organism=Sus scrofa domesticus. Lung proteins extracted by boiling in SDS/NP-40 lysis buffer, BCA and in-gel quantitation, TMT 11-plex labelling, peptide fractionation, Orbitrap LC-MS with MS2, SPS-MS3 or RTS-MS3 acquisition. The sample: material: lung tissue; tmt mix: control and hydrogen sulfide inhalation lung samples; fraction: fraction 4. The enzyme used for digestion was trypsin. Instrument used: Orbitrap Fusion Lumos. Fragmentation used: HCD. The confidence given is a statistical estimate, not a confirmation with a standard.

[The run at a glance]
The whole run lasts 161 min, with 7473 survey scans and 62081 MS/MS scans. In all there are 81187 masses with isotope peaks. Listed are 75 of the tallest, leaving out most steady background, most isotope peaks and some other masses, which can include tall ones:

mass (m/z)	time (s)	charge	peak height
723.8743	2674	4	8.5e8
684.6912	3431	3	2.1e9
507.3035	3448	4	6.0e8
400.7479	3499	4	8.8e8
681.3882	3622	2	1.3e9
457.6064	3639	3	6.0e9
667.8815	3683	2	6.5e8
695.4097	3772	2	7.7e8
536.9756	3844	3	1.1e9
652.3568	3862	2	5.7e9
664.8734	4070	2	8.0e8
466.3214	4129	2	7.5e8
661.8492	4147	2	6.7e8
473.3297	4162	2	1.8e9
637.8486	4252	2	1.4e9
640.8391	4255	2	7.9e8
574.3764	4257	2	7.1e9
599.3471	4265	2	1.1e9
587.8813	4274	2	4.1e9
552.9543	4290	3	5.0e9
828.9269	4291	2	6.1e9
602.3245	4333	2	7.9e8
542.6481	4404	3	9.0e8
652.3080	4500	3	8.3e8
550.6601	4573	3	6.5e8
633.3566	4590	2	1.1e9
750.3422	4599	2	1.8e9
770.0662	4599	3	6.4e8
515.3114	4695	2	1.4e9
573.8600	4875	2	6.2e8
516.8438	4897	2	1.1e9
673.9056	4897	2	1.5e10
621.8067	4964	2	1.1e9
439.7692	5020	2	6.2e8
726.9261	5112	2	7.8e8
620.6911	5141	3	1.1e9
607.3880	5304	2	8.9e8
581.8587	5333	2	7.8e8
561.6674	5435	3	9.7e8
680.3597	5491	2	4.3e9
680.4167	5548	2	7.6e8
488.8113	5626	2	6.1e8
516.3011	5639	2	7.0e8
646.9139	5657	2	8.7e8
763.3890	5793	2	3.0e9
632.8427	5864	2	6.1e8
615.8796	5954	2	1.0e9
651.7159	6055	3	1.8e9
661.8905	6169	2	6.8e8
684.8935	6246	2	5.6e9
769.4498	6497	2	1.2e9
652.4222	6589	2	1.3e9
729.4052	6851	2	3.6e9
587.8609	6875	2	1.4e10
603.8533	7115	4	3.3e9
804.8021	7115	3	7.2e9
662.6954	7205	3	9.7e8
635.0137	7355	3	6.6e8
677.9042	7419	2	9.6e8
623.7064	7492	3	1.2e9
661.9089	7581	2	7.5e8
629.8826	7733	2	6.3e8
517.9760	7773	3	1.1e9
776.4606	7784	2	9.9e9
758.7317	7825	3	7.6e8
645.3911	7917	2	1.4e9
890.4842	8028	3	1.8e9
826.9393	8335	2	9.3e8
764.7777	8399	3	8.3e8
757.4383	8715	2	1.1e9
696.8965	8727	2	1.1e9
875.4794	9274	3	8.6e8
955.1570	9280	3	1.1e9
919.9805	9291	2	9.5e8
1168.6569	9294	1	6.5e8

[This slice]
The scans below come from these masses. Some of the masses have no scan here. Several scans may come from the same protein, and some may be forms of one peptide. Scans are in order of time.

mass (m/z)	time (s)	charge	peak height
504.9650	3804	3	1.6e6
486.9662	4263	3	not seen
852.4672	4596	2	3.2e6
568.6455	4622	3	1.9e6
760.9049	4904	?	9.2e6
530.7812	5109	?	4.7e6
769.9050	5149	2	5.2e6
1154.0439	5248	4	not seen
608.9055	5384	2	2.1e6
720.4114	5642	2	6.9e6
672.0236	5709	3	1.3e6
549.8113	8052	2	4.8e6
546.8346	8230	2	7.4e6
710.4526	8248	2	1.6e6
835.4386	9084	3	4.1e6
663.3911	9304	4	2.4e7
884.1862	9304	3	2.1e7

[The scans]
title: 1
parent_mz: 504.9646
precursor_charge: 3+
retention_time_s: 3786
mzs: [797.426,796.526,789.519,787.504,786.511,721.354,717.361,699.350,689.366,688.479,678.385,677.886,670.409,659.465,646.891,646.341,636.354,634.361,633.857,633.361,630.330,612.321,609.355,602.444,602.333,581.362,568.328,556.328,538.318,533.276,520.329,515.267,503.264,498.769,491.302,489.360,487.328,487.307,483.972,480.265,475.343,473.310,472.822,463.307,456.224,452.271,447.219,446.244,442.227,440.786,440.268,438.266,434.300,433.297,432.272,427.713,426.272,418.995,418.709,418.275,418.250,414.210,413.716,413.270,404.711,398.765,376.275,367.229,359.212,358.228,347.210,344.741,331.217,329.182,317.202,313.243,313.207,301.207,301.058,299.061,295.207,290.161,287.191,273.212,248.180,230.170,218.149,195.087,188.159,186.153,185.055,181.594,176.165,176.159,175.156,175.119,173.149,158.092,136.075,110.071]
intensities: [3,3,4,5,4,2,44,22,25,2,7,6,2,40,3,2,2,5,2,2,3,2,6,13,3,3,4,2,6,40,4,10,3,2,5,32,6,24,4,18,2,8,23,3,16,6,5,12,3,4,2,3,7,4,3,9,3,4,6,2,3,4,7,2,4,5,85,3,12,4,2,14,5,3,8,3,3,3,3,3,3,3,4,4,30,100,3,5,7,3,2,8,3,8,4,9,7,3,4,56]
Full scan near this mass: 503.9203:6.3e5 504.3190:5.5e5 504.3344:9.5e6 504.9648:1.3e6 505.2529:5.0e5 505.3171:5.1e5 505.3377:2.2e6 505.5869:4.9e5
Top hit: [+229.1629]-ESSPSHGLLK[+229.1629]
Confidence in the match: 0.99
Source protein: Deubiquitinating protein VCPIP1 (A0A480EMD1)
Ion assignments: {"intact tag": 230.17, "y1": 376.28, "imm(H)": 110.07, "b5": 717.36, "b3": 533.28, "y4": 659.47, "y2": 489.36, "a5": 689.37, "b5-H2O": 699.35, "b7 2+": 456.22, "y3": 602.44, "b1": 359.21, "b2": 446.24, "b3-H2O": 515.27, "b6 2+": 427.71, "b6-H2O 2+": 418.71, "int(HG)": 195.09, "a1": 331.22, "y5 2+": 398.77, "b7-H2O 2+": 447.22, "y5": 796.53, "a4": 602.33, "a2": 418.25, "b4": 630.33, "b4-H2O": 612.32}

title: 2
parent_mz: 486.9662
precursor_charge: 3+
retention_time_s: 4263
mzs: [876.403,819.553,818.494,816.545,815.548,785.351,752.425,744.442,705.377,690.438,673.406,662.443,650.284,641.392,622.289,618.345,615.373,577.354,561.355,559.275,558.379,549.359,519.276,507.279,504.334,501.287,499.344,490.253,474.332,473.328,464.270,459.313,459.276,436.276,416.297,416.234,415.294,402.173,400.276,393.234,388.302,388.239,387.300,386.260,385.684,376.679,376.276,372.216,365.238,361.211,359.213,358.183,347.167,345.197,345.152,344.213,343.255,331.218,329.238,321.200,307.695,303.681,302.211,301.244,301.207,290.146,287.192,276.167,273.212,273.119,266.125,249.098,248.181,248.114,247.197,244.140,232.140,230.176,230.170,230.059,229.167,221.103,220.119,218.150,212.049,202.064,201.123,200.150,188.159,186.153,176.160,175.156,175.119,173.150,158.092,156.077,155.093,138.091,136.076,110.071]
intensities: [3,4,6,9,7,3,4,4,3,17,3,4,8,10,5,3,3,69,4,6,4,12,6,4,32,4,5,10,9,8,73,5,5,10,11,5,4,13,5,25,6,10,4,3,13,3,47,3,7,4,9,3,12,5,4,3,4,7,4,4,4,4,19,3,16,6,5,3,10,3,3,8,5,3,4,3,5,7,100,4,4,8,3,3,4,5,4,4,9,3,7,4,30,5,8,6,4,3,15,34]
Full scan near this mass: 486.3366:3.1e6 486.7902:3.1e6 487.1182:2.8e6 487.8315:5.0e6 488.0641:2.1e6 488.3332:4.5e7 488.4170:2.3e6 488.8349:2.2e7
Top hit: [+229.1629]-YALIQHQK[+229.1629]
Confidence in the match: 0.99
Source protein: Transcriptional repressor CTCF (CTCF, A0A0B8RT17)
Ion assignments: {"intact tag": 230.17, "b2": 464.27, "b3": 577.35, "y1": 376.28, "imm(H)": 110.07, "y2": 504.33, "b1": 393.23, "b4": 690.44, "imm(Y)": 136.08, "a3": 549.36, "y3": 641.39, "a2": 436.28, "a1": 365.24, "b5": 818.49, "a4": 662.44, "y3 2+": 321.20, "y4-NH3": 752.43}

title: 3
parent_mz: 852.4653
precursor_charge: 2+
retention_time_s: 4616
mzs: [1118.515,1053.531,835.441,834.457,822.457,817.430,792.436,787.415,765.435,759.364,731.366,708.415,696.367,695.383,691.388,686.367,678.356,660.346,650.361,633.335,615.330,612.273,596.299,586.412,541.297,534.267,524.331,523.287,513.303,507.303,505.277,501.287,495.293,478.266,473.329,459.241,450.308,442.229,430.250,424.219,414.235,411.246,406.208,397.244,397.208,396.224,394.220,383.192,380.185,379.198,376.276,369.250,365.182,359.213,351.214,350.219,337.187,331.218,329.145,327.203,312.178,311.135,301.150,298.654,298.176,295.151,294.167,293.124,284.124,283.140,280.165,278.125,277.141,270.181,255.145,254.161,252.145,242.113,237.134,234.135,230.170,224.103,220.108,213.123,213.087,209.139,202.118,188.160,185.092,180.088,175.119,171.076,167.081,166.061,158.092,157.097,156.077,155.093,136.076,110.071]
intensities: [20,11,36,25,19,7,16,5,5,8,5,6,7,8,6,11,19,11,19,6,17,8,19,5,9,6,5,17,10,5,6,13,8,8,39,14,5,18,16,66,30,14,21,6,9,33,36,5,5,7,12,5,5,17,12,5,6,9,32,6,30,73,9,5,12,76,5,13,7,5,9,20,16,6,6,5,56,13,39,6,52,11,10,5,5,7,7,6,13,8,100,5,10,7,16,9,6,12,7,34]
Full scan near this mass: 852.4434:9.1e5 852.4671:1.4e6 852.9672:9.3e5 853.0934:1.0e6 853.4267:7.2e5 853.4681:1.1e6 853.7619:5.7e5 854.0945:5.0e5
Top hit: [+229.1629]-EAANATSEDIPK[+229.1629]
Confidence in the match: 0.90
Source protein: FHF complex subunit HOOK-interacting protein C-terminal domain-containing protein (FHIP2A, A0A4X1T1H3)
Ion assignments: {"intact tag": 230.17, "y2": 473.33, "b9": 1118.52, "b4": 615.33, "b1": 359.21, "b2": 430.25, "b3": 501.29, "y1": 376.28, "b5": 686.37, "a1": 331.22, "b6": 787.42, "y3": 586.41}

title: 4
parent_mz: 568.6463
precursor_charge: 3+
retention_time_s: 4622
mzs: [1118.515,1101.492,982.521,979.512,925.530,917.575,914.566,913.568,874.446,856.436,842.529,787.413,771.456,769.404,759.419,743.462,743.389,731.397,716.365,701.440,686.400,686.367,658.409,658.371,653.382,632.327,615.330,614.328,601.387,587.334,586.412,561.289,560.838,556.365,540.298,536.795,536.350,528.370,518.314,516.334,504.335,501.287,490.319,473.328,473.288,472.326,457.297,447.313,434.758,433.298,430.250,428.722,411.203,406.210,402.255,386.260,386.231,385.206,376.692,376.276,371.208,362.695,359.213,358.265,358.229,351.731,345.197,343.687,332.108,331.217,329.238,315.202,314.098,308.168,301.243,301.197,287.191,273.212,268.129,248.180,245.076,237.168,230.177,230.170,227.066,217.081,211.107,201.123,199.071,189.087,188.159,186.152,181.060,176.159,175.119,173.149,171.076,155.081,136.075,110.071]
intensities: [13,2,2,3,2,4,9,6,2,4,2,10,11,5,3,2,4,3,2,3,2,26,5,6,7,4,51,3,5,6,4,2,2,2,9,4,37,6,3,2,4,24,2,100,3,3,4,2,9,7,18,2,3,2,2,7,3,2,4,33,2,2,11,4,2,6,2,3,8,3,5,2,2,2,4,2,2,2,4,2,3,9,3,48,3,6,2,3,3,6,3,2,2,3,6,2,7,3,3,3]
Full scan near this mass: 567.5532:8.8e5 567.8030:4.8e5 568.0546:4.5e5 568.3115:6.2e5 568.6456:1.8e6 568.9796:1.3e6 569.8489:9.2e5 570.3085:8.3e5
The same neutral mass as scan 3, at another charge and at about the same time. Shared peaks include scan 3's b3, b4, b5, b6, b9, y1, y2 and y3.
Top hit: [+229.1629]-EAANATSEDIPK[+229.1629]
Confidence in the match: 0.99
Source protein: FHF complex subunit HOOK-interacting protein C-terminal domain-containing protein (FHIP2A, A0A4X1T1H3)
Ion assignments: {"y2": 473.33, "b4": 615.33, "intact tag": 230.17, "y1": 376.28, "b5": 686.37, "b3": 501.29, "b2": 430.25, "b9": 1118.52, "b1": 359.21, "b6": 787.41, "y2 2+": 237.17, "int(SED)": 332.11, "int(TS-H2O)": 171.08, "int(SE)": 217.08, "a5": 658.37, "int(TS)": 189.09, "a4": 587.33, "b6-H2O": 769.40, "b7-H2O": 856.44, "y8-NH3 2+": 536.80, "y1-H2O": 358.27, "y3": 586.41, "a1": 331.22, "a6": 759.42, "int(ED-H2O)": 227.07, "a3": 473.29, "y4": 701.44, "int(SE-H2O)": 199.07, "int(ED)": 245.08, "b7": 874.45, "a2": 402.26, "int(SED-H2O)": 314.10, "b9-NH3": 1101.49}

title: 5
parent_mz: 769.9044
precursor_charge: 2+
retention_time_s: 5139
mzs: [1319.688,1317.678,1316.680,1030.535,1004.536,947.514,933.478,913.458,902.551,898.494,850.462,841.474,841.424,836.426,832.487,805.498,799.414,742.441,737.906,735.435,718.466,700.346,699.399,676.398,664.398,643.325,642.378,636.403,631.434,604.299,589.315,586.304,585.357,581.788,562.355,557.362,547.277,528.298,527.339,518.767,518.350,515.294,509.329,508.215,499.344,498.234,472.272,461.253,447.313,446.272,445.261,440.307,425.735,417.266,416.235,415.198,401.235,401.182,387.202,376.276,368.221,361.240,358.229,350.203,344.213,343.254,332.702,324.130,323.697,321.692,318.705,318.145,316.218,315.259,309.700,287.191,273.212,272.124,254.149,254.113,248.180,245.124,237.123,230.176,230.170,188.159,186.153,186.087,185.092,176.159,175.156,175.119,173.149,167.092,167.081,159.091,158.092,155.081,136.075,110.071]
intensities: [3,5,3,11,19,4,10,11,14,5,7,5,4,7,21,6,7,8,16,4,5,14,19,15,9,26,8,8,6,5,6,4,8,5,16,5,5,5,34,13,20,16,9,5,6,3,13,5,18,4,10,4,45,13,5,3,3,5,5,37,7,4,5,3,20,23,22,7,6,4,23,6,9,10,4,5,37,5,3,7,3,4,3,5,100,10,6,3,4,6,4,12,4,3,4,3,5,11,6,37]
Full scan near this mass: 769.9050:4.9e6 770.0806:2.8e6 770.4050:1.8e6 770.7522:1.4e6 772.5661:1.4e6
Top hit: [+229.1629]-NTM[+15.9949]DGVNWK[+229.1629]
Confidence in the match: 0.90
Source protein: Ia antigen-associated invariant chain (CD74, A0A8D1JTR5)
Ion assignments: {"intact tag": 230.17, "y1": 376.28, "b4-CH4SO": 643.33, "y5": 832.49, "b1": 344.21, "y2": 562.36, "precursor-CH4SO 2+": 737.91, "y3": 676.40, "b5-CH4SO": 700.35, "a2": 417.27, "b7-CH4SO": 913.46, "b2": 445.26, "a1": 316.22, "b6-CH4SO": 799.41, "b3-CH4SO": 528.30, "y6": 947.51, "imm(W)": 159.09}

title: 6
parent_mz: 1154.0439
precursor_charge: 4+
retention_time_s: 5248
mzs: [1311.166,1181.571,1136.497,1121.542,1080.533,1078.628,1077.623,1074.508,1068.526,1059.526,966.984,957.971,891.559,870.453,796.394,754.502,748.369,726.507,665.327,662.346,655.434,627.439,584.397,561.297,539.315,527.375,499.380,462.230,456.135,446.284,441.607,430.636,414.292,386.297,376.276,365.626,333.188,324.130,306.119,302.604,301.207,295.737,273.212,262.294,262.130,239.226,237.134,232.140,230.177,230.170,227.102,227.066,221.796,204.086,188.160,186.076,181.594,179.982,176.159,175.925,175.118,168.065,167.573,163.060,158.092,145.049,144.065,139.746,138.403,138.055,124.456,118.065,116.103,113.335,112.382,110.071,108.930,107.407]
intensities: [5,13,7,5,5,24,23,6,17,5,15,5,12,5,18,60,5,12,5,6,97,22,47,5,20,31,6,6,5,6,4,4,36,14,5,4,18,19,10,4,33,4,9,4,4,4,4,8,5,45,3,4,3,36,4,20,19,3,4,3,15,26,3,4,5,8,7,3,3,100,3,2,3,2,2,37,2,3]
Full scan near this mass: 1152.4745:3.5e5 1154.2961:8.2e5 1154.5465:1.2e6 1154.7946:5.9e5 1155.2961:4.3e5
Top hit: no confident match

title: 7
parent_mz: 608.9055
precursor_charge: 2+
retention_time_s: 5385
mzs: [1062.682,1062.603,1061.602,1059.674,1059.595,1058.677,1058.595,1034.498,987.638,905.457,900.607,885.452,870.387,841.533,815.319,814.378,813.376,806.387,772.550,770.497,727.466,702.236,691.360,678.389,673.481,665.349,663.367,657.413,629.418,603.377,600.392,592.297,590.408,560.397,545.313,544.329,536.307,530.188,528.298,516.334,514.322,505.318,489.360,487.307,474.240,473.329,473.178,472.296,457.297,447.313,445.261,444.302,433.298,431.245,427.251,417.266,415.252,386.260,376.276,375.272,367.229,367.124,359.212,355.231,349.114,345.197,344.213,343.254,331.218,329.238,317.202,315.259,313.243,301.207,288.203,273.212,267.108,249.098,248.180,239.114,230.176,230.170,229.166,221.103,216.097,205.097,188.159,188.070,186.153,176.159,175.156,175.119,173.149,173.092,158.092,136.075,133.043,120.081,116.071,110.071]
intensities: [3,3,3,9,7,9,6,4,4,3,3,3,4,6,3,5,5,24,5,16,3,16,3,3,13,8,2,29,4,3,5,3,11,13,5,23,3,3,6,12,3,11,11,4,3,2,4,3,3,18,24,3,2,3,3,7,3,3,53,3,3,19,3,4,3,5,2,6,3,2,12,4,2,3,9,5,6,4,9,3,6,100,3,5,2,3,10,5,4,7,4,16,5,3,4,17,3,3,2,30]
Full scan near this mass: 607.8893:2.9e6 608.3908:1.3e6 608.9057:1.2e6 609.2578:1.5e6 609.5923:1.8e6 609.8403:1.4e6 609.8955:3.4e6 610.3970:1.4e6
Top hit: [+229.1629]-SQVLLAK[+229.1629]
Confidence in the match: 0.99
Source protein: Tetratricopeptide repeat protein 21B (TTC21B, A0A8D1X1W3)
Ion assignments: {"intact tag": 230.17, "y1": 376.28, "b4": 657.41, "b2": 445.26, "b3": 544.33, "y2": 447.31, "b5": 770.50, "y3": 560.40, "y4": 673.48, "b1": 317.20, "a3": 516.33, "a2": 417.27, "b6": 841.53, "y5": 772.55, "precursor-NH3 2+": 600.39, "a4": 629.42, "y6": 900.61, "b2-H2O": 427.25}

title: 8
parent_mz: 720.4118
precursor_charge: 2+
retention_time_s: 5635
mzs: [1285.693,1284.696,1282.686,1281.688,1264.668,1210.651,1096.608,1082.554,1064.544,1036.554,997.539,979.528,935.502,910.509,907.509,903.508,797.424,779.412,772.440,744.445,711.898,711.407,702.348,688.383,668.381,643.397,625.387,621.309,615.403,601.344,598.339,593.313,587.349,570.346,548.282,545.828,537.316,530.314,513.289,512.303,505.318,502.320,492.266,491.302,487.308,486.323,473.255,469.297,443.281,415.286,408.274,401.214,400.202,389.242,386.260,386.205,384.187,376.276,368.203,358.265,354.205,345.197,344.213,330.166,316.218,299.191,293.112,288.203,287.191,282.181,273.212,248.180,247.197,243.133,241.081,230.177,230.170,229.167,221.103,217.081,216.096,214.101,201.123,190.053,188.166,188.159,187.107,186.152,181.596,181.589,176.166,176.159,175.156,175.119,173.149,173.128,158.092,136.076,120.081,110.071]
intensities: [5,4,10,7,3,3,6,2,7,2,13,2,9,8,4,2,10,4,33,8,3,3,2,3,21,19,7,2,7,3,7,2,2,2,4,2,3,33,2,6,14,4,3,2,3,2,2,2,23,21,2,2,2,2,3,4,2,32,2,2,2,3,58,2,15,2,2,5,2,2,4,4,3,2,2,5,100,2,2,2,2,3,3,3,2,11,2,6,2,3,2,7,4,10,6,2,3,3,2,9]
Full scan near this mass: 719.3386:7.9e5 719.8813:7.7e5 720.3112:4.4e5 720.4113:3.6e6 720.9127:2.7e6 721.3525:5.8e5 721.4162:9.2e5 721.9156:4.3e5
Top hit: [+229.1629]-NVSLEYEK[+229.1629]
Confidence in the match: 0.99
Source protein: T-complex protein 1 subunit zeta (CCT6A, A0A8D1NN34)
Ion assignments: {"intact tag": 230.17, "b1": 344.21, "b3": 530.31, "b5": 772.44, "y1": 376.28, "b2": 443.28, "a2": 415.29, "y3": 668.38, "b4": 643.40, "a1": 316.22, "y2": 505.32, "y6": 997.54, "y4": 797.42, "b6": 935.50, "y5": 910.51, "a5": 744.45, "a4": 615.40, "b7": 1064.54, "b4-H2O": 625.39, "b3-H2O": 512.30, "y7": 1096.61, "a3": 502.32, "y4-H2O": 779.41, "a6": 907.51, "precursor-NH3 2+": 711.90, "int(SL)": 201.12, "y2-H2O": 487.31, "precursor-H2O 2+": 711.41, "imm(Y)": 136.08, "int(EY)": 293.11, "int(SL-CO)": 173.13, "b3-NH3": 513.29, "int(LE)": 243.13, "a7": 1036.55, "int(SLE)": 330.17, "y6-H2O": 979.53, "y1-H2O": 358.27, "int(VS)": 187.11}

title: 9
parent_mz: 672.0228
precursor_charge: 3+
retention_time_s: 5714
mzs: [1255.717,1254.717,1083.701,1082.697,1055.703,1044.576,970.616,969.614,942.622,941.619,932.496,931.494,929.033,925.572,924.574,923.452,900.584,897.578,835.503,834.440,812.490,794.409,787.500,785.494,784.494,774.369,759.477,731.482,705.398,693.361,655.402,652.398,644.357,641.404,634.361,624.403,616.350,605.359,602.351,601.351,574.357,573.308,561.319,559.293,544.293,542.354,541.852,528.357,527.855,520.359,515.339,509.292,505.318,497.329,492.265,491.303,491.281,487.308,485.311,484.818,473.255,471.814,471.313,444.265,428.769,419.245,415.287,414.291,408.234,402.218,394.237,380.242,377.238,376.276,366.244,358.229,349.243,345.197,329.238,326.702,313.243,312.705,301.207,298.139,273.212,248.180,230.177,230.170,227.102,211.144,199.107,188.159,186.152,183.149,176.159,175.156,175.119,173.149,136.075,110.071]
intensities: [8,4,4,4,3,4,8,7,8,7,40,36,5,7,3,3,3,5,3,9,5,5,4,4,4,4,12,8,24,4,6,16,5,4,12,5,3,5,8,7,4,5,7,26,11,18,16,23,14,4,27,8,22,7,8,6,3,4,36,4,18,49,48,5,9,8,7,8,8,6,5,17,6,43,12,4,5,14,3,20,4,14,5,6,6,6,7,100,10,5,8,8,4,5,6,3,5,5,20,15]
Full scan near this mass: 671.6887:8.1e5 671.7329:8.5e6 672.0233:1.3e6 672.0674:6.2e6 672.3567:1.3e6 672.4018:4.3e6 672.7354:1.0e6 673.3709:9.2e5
Top hit: [+229.1629]-AITHYYIETSDDK[+229.1629]
Confidence in the match: 0.99
Source protein: FHF complex subunit HOOK-interacting protein C-terminal domain-containing protein (FHIP2A, A0A4X1T1H3)
Ion assignments: {"intact tag": 230.17, "y1": 376.28, "b3": 515.34, "imm(Y)": 136.08, "b4 2+": 326.70, "b4": 652.40, "imm(H)": 110.07, "b5 2+": 408.23, "b2": 414.29, "b3-H2O": 497.33, "a1": 273.21, "y2": 491.30, "b1": 301.21, "y5": 794.41, "a4": 624.40, "y4": 693.36, "y6": 923.45}

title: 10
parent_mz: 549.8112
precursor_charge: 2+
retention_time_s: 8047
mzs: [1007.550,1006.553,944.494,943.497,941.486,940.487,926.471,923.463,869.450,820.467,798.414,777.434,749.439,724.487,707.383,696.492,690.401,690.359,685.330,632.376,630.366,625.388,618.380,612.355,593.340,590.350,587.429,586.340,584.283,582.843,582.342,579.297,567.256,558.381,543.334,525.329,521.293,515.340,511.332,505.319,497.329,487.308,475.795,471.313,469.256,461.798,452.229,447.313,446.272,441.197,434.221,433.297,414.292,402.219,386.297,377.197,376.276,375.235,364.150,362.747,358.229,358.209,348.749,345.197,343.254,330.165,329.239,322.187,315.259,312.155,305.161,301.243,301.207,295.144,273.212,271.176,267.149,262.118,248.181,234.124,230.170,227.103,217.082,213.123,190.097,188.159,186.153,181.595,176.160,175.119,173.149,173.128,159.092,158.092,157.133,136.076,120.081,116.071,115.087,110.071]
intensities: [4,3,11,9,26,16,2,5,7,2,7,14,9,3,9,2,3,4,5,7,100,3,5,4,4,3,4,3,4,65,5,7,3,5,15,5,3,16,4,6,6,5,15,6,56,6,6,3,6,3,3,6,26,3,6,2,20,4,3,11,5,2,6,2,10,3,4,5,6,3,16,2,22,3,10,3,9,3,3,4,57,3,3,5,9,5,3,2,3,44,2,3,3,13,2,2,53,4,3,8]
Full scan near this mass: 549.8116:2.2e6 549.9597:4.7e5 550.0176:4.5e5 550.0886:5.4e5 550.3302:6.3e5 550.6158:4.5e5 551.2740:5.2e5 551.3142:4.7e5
Top hit: [+229.1629]-ALTDFFR
Confidence in the match: 0.99
Source protein: Grancalcin (A0A8D0UXF9)
Ion assignments: {"b4": 630.37, "intact tag": 230.17, "y3": 469.26, "imm(F)": 120.08, "y1": 175.12, "b2": 414.29, "b1": 301.21, "b3": 515.34, "y2-NH3": 305.16, "b5": 777.43, "y1-NH3": 158.09, "a1": 273.21, "a5": 749.44, "int(FF-CO)": 267.15, "y6": 798.41, "a2": 386.30, "b3-H2O": 497.33, "y3-NH3": 452.23, "y2": 322.19, "y5": 685.33, "b4-H2O": 612.36, "y4": 584.28, "int(LTD)": 330.17, "int(TDF)": 364.15, "y4-NH3": 567.26, "int(FF)": 295.14, "int(TD)": 217.08, "int(LTD-H2O)": 312.16}
Probably mixed in: [+229.1629]-K[+229.1629]HPEVDVLINFASLR, 4+, precursor 549.83. Ions: y3 375.24, y4 446.27, y5 593.34, y6 707.38, b2 724.49, y7 820.47

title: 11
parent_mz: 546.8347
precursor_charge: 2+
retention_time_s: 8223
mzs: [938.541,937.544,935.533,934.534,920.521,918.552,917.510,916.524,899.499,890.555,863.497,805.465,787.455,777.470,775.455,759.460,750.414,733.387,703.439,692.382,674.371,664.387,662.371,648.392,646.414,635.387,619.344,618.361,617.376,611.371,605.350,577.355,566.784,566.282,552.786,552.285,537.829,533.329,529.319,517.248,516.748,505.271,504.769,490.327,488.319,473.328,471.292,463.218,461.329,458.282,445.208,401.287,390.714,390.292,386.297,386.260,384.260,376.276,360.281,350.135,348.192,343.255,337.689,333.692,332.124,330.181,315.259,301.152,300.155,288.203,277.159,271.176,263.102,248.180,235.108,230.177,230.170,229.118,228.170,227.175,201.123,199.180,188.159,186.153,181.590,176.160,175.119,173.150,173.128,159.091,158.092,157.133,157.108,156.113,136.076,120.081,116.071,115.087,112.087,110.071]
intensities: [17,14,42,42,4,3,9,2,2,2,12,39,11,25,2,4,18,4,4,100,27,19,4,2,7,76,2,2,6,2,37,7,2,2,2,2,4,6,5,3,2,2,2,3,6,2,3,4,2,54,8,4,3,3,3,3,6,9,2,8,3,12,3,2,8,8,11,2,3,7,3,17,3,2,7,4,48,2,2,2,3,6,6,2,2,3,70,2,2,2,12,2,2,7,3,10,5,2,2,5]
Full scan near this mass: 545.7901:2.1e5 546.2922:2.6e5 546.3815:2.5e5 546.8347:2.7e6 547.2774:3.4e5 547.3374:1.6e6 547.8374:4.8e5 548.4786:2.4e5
Top hit: [+229.1629]-LDFSLIR
Confidence in the match: 0.99
Source protein: Bifunctional purine biosynthesis protein ATIC (ATIC, A0A4X1UQT7)
Ion assignments: {"b4": 692.38, "y5": 635.39, "y1": 175.12, "b2": 458.28, "intact tag": 230.17, "b5": 805.47, "b3": 605.35, "b4-H2O": 674.37, "a5": 777.47, "a4": 664.39, "y6": 750.41, "y2-NH3": 271.18, "b1": 343.26, "y1-NH3": 158.09, "b5-H2O": 787.46, "a1": 315.26, "imm(F)": 120.08, "int(FSL-H2O)": 330.18, "int(DFS-H2O)": 332.12, "int(DFS)": 350.14, "a3": 577.36, "y2": 288.20, "int(FS)": 235.11, "y4": 488.32, "y5-H2O": 617.38, "y3-NH3": 384.26, "int(LI-CO)": 199.18, "y6-NH3": 733.39, "y3": 401.29, "precursor-H2O 2+": 537.83, "int(DFSL)": 463.22, "b6": 918.55, "int(SL)": 201.12, "int(DF)": 263.10, "int(FSL)": 348.19, "y4-NH3": 471.29, "y5-NH3": 618.36, "a6": 890.56, "int(LI)": 227.18, "imm(R-NH3)": 112.09, "int(SL-CO)": 173.13, "y1-H2O": 157.11}

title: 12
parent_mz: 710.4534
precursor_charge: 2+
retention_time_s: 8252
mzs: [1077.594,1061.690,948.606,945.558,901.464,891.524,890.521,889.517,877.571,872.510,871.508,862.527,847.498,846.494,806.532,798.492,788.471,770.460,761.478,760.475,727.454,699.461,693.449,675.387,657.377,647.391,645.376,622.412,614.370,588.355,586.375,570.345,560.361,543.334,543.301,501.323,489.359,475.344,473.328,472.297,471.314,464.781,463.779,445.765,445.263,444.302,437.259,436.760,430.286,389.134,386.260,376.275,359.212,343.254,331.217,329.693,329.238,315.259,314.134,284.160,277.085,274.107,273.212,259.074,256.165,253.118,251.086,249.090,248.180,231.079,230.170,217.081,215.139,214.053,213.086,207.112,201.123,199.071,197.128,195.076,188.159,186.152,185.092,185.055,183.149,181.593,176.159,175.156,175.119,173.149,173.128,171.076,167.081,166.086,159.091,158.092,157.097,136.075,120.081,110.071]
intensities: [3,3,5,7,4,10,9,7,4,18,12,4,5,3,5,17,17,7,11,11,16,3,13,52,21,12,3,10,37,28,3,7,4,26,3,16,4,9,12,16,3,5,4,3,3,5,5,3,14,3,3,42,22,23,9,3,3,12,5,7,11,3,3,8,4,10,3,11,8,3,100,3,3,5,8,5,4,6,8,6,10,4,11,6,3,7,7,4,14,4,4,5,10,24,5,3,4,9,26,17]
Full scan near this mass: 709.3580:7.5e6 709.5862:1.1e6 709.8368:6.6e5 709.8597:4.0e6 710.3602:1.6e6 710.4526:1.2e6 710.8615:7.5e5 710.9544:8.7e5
Top hit: [+229.1629]-ELAAIAFVK[+229.1629]
Confidence in the match: 0.99
Source protein: FHF complex subunit HOOK-interacting protein C-terminal domain-containing protein (FHIP2A, A0A4X1T1H3)
Ion assignments: {"intact tag": 230.17, "y1": 376.28, "b4": 614.37, "b3": 543.33, "imm(F)": 120.08, "b1": 359.21, "b6": 798.49, "b2": 472.30, "b5": 727.45, "y4": 693.45, "y3": 622.41, "a1": 331.22, "y2": 475.34, "b7": 945.56, "y7": 948.61, "a2": 444.30, "y5": 806.53, "y6": 877.57, "int(LAA)": 256.17, "a4": 586.38, "y8": 1061.69, "a5": 699.46}

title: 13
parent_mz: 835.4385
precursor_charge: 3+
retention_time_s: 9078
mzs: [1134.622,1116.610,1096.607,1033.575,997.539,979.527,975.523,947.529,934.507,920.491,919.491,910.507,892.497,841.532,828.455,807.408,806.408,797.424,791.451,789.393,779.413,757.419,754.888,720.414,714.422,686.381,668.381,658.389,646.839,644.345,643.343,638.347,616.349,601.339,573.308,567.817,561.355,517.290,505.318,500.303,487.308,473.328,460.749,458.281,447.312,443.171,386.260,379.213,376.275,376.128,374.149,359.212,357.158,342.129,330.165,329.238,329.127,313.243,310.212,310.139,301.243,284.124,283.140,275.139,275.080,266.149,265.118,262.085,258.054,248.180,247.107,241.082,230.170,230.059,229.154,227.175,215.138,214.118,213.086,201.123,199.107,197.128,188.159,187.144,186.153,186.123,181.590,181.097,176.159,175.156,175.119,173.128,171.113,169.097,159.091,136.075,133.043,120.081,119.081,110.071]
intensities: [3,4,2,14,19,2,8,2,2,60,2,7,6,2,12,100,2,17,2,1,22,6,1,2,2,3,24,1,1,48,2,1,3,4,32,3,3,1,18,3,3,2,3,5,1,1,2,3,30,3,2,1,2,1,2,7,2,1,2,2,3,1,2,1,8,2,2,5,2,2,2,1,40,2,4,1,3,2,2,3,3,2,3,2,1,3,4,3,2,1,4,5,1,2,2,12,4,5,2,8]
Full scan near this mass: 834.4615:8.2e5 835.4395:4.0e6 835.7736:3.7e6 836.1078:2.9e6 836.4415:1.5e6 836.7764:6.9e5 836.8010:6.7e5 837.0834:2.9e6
Compared with scan 8, this peptide measures about 1064.48 Da heavier. Recurring here: scan 8's y1, y2, y3, y4, y5, y6 and y7.
Top hit: [+229.1629]-VEDAYILTC[+57.0215]NVSLEYEK[+229.1629]
Confidence in the match: 0.99
Source protein: T-complex protein 1 subunit zeta (CCT6A, A0A8D1NN34)
Ion assignments: {"b5": 807.41, "b6": 920.49, "b4": 644.35, "intact tag": 230.17, "b3": 573.31, "y1": 376.28, "y3": 668.38, "y4-H2O": 779.41, "y6": 997.54, "y2": 505.32, "y4": 797.42, "b7": 1033.58, "imm(Y)": 136.08, "int(C[+57.0215]N)": 275.08, "b1": 329.24, "y5": 910.51, "y5-H2O": 892.50, "int(TC[+57.0215])": 262.09, "b2": 458.28, "int(SL-CO)": 173.13, "b8-H2O": 1116.61, "imm(C(cam))": 133.04, "a1": 301.24, "int(LT)": 215.14, "int(TC[+57.0215]N)": 376.13, "b8": 1134.62, "y2-H2O": 487.31, "int(NV-CO)": 186.12, "int(SL)": 201.12, "a4": 616.35, "y7": 1096.61, "int(NV)": 214.12, "int(LT-H2O)": 197.13, "int(SLE)": 330.17, "int(C[+57.0215]NV)": 374.15, "int(LT-CO)": 187.14, "y6-H2O": 979.53, "int(IL)": 227.18, "b5-H2O": 789.39}
Probably mixed in: [+229.1629]-EIELYGC[+57.0215]PPDFPDEEEEEEEINAK[+229.1629], 4+, precursor 835.64. Ions: y2 447.31, y3 561.36, b3 601.34, b4 714.42, b6 934.51

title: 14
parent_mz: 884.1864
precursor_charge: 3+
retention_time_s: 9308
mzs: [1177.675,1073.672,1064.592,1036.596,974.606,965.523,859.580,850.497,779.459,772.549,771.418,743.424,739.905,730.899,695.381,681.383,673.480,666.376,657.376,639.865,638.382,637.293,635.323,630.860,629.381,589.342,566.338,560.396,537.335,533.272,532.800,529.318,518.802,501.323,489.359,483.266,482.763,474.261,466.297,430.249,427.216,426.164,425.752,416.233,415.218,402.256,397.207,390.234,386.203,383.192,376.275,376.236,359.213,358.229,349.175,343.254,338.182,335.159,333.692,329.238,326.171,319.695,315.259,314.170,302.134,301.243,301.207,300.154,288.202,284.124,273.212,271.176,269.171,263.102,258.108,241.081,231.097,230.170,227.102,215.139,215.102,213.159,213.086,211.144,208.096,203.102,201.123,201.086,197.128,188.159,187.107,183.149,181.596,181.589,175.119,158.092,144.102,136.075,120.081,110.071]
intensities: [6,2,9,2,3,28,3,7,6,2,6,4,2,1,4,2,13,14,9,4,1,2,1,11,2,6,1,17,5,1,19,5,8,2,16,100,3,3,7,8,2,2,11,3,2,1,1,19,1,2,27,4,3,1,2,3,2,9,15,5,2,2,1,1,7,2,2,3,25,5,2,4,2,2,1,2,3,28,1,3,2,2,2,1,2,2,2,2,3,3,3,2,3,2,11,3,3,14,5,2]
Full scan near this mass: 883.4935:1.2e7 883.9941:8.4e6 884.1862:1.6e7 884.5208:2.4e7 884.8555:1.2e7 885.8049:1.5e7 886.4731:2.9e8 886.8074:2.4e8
Top hit: [+229.1629]-VHAELADVLTEAVVDSVLAIK[+229.1629]
Confidence in the match: 0.99
Source protein: T-complex protein 1 subunit zeta (CCT6A, A0A8D1NN34)
Ion assignments: {"b7 2+": 483.27, "intact tag": 230.17, "b7": 965.52, "y1": 376.28, "b8 2+": 532.80, "b5 2+": 390.23, "y3": 560.40, "y2": 489.36, "b4 2+": 333.69, "b4": 666.38, "y4": 673.48, "b6 2+": 425.75, "b10-H2O 2+": 630.86, "b8": 1064.59, "b2": 466.30, "b6": 850.50, "int(TEA)": 302.13, "b5": 779.46, "b9": 1177.68, "b9 2+": 589.34, "b3": 537.34, "int(TEA-H2O)": 284.12, "b1": 329.24, "b11-H2O 2+": 695.38, "b10 2+": 639.87, "y6": 859.58, "int(TE)": 231.10, "y7": 974.61, "int(LAD)": 300.15, "int(LT-H2O)": 197.13, "b7-H2O 2+": 474.26, "int(LT)": 215.14, "int(SV)": 187.11, "y8": 1073.67, "y5": 772.55, "b3 2+": 269.17, "int(TE-H2O)": 213.09, "a1": 301.24, "b12 2+": 739.91, "int(AE)": 201.09, "int(DV)": 215.10, "int(LTEA)": 415.22, "int(TE-CO)": 203.10, "imm(H)": 110.07, "a8": 1036.60, "int(VL)": 213.16, "b12-H2O 2+": 730.90, "int(AEL)": 314.17, "a4": 638.38}

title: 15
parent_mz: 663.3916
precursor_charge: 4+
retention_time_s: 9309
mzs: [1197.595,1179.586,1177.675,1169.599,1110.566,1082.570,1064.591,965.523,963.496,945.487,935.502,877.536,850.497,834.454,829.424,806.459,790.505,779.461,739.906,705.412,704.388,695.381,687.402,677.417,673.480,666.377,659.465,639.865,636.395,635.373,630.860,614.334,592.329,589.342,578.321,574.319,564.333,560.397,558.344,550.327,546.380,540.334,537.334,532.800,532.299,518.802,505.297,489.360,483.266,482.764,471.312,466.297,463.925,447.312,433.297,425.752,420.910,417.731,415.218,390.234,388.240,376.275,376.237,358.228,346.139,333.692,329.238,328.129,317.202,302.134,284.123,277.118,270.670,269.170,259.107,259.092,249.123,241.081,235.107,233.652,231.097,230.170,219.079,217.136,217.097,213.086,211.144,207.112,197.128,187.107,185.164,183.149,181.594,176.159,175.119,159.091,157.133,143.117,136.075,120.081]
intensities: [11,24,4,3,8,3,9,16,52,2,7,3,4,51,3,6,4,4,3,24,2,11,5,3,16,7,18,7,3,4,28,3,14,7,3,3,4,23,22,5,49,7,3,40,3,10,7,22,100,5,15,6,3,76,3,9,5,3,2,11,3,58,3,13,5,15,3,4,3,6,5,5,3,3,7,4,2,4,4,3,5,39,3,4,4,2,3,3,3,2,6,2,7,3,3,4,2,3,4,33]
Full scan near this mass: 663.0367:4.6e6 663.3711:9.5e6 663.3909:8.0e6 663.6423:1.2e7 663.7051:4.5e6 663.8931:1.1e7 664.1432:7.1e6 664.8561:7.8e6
The same neutral mass as scan 14, at another charge and at about the same time. The peaks in common include scan 14's b9, b9 2+, b10 2+, b12 2+, y1, y2, y3 and y4.
Top hit: [+229.1629]-VHAELADVLTEAVVDSVLAIK[+229.1629]
Confidence in the match: 0.99
Source protein: T-complex protein 1 subunit zeta (CCT6A, A0A8D1NN34)
Ion assignments: {"b7 2+": 483.27, "y1": 376.28, "b8 2+": 532.80, "intact tag": 230.17, "b10-H2O 2+": 630.86, "y3": 560.40, "y2": 489.36, "b7": 965.52, "y4": 673.48, "b4 2+": 333.69, "b5 2+": 390.23, "b11-H2O 2+": 695.38, "b8": 1064.59, "b6 2+": 425.75, "b4": 666.38, "b9 2+": 589.34, "b10 2+": 639.87, "int(TEA)": 302.13, "b2": 466.30, "int(TEA-H2O)": 284.12, "b5": 779.46, "b9": 1177.68, "b6": 850.50, "b3 2+": 269.17, "b12 2+": 739.91, "b3": 537.33, "b1": 329.24, "b2 2+": 233.65, "b11 2+": 704.39, "int(LTEA)": 415.22}
Probably mixed in: [+229.1629]-QLSFEEFSMLVAK[+229.1629], 3+, precursor 663.04. Ions: y2 447.31, b2 471.31, y3 546.38, b3 558.34, y4 659.47, b4 705.41, y5 790.51, b5 834.45, y6 877.54, b6 963.50, b7 1110.57, b8 1197.60

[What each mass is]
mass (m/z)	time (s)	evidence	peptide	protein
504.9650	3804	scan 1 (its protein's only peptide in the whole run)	[+229.1629]-ESSPSHGLLK[+229.1629]	Deubiquitinating protein VCPIP1 (A0A480EMD1) (rests on one peptide)
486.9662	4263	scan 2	[+229.1629]-YALIQHQK[+229.1629]	CTCF
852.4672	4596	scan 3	[+229.1629]-EAANATSEDIPK[+229.1629]	FHIP2A
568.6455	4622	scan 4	[+229.1629]-EAANATSEDIPK[+229.1629]	FHIP2A
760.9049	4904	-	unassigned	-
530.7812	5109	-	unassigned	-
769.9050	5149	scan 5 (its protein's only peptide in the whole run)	[+229.1629]-NTM[+15.9949]DGVNWK[+229.1629]	CD74 (rests on one peptide)
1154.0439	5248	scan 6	unassigned	-
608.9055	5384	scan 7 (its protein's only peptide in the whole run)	[+229.1629]-SQVLLAK[+229.1629]	TTC21B (rests on one peptide)
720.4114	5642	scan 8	[+229.1629]-NVSLEYEK[+229.1629]	CCT6A
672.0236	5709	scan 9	[+229.1629]-AITHYYIETSDDK[+229.1629]	FHIP2A
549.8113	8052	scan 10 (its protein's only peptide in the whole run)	[+229.1629]-ALTDFFR	Grancalcin (A0A8D0UXF9) (rests on one peptide)
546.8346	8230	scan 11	[+229.1629]-LDFSLIR	ATIC
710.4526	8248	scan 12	[+229.1629]-ELAAIAFVK[+229.1629]	FHIP2A
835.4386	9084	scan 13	[+229.1629]-VEDAYILTC[+57.0215]NVSLEYEK[+229.1629]	CCT6A
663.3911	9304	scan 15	[+229.1629]-VHAELADVLTEAVVDSVLAIK[+229.1629]	CCT6A
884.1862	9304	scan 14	[+229.1629]-VHAELADVLTEAVVDSVLAIK[+229.1629]	CCT6A

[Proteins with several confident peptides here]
- Scans 3, 4, 9 and 12: 3 peptides of FHF complex subunit HOOK-interacting protein C-terminal domain-containing protein (FHIP2A, A0A4X1T1H3). These scans cover residues 230-242, 382-393 and 948-956 of its 963 residues.
- Scans 8, 13, 14 and 15: 3 peptides of T-complex protein 1 subunit zeta (CCT6A, A0A8D1NN34). These scans cover residues 218-238 and 283-299 of its 589 residues.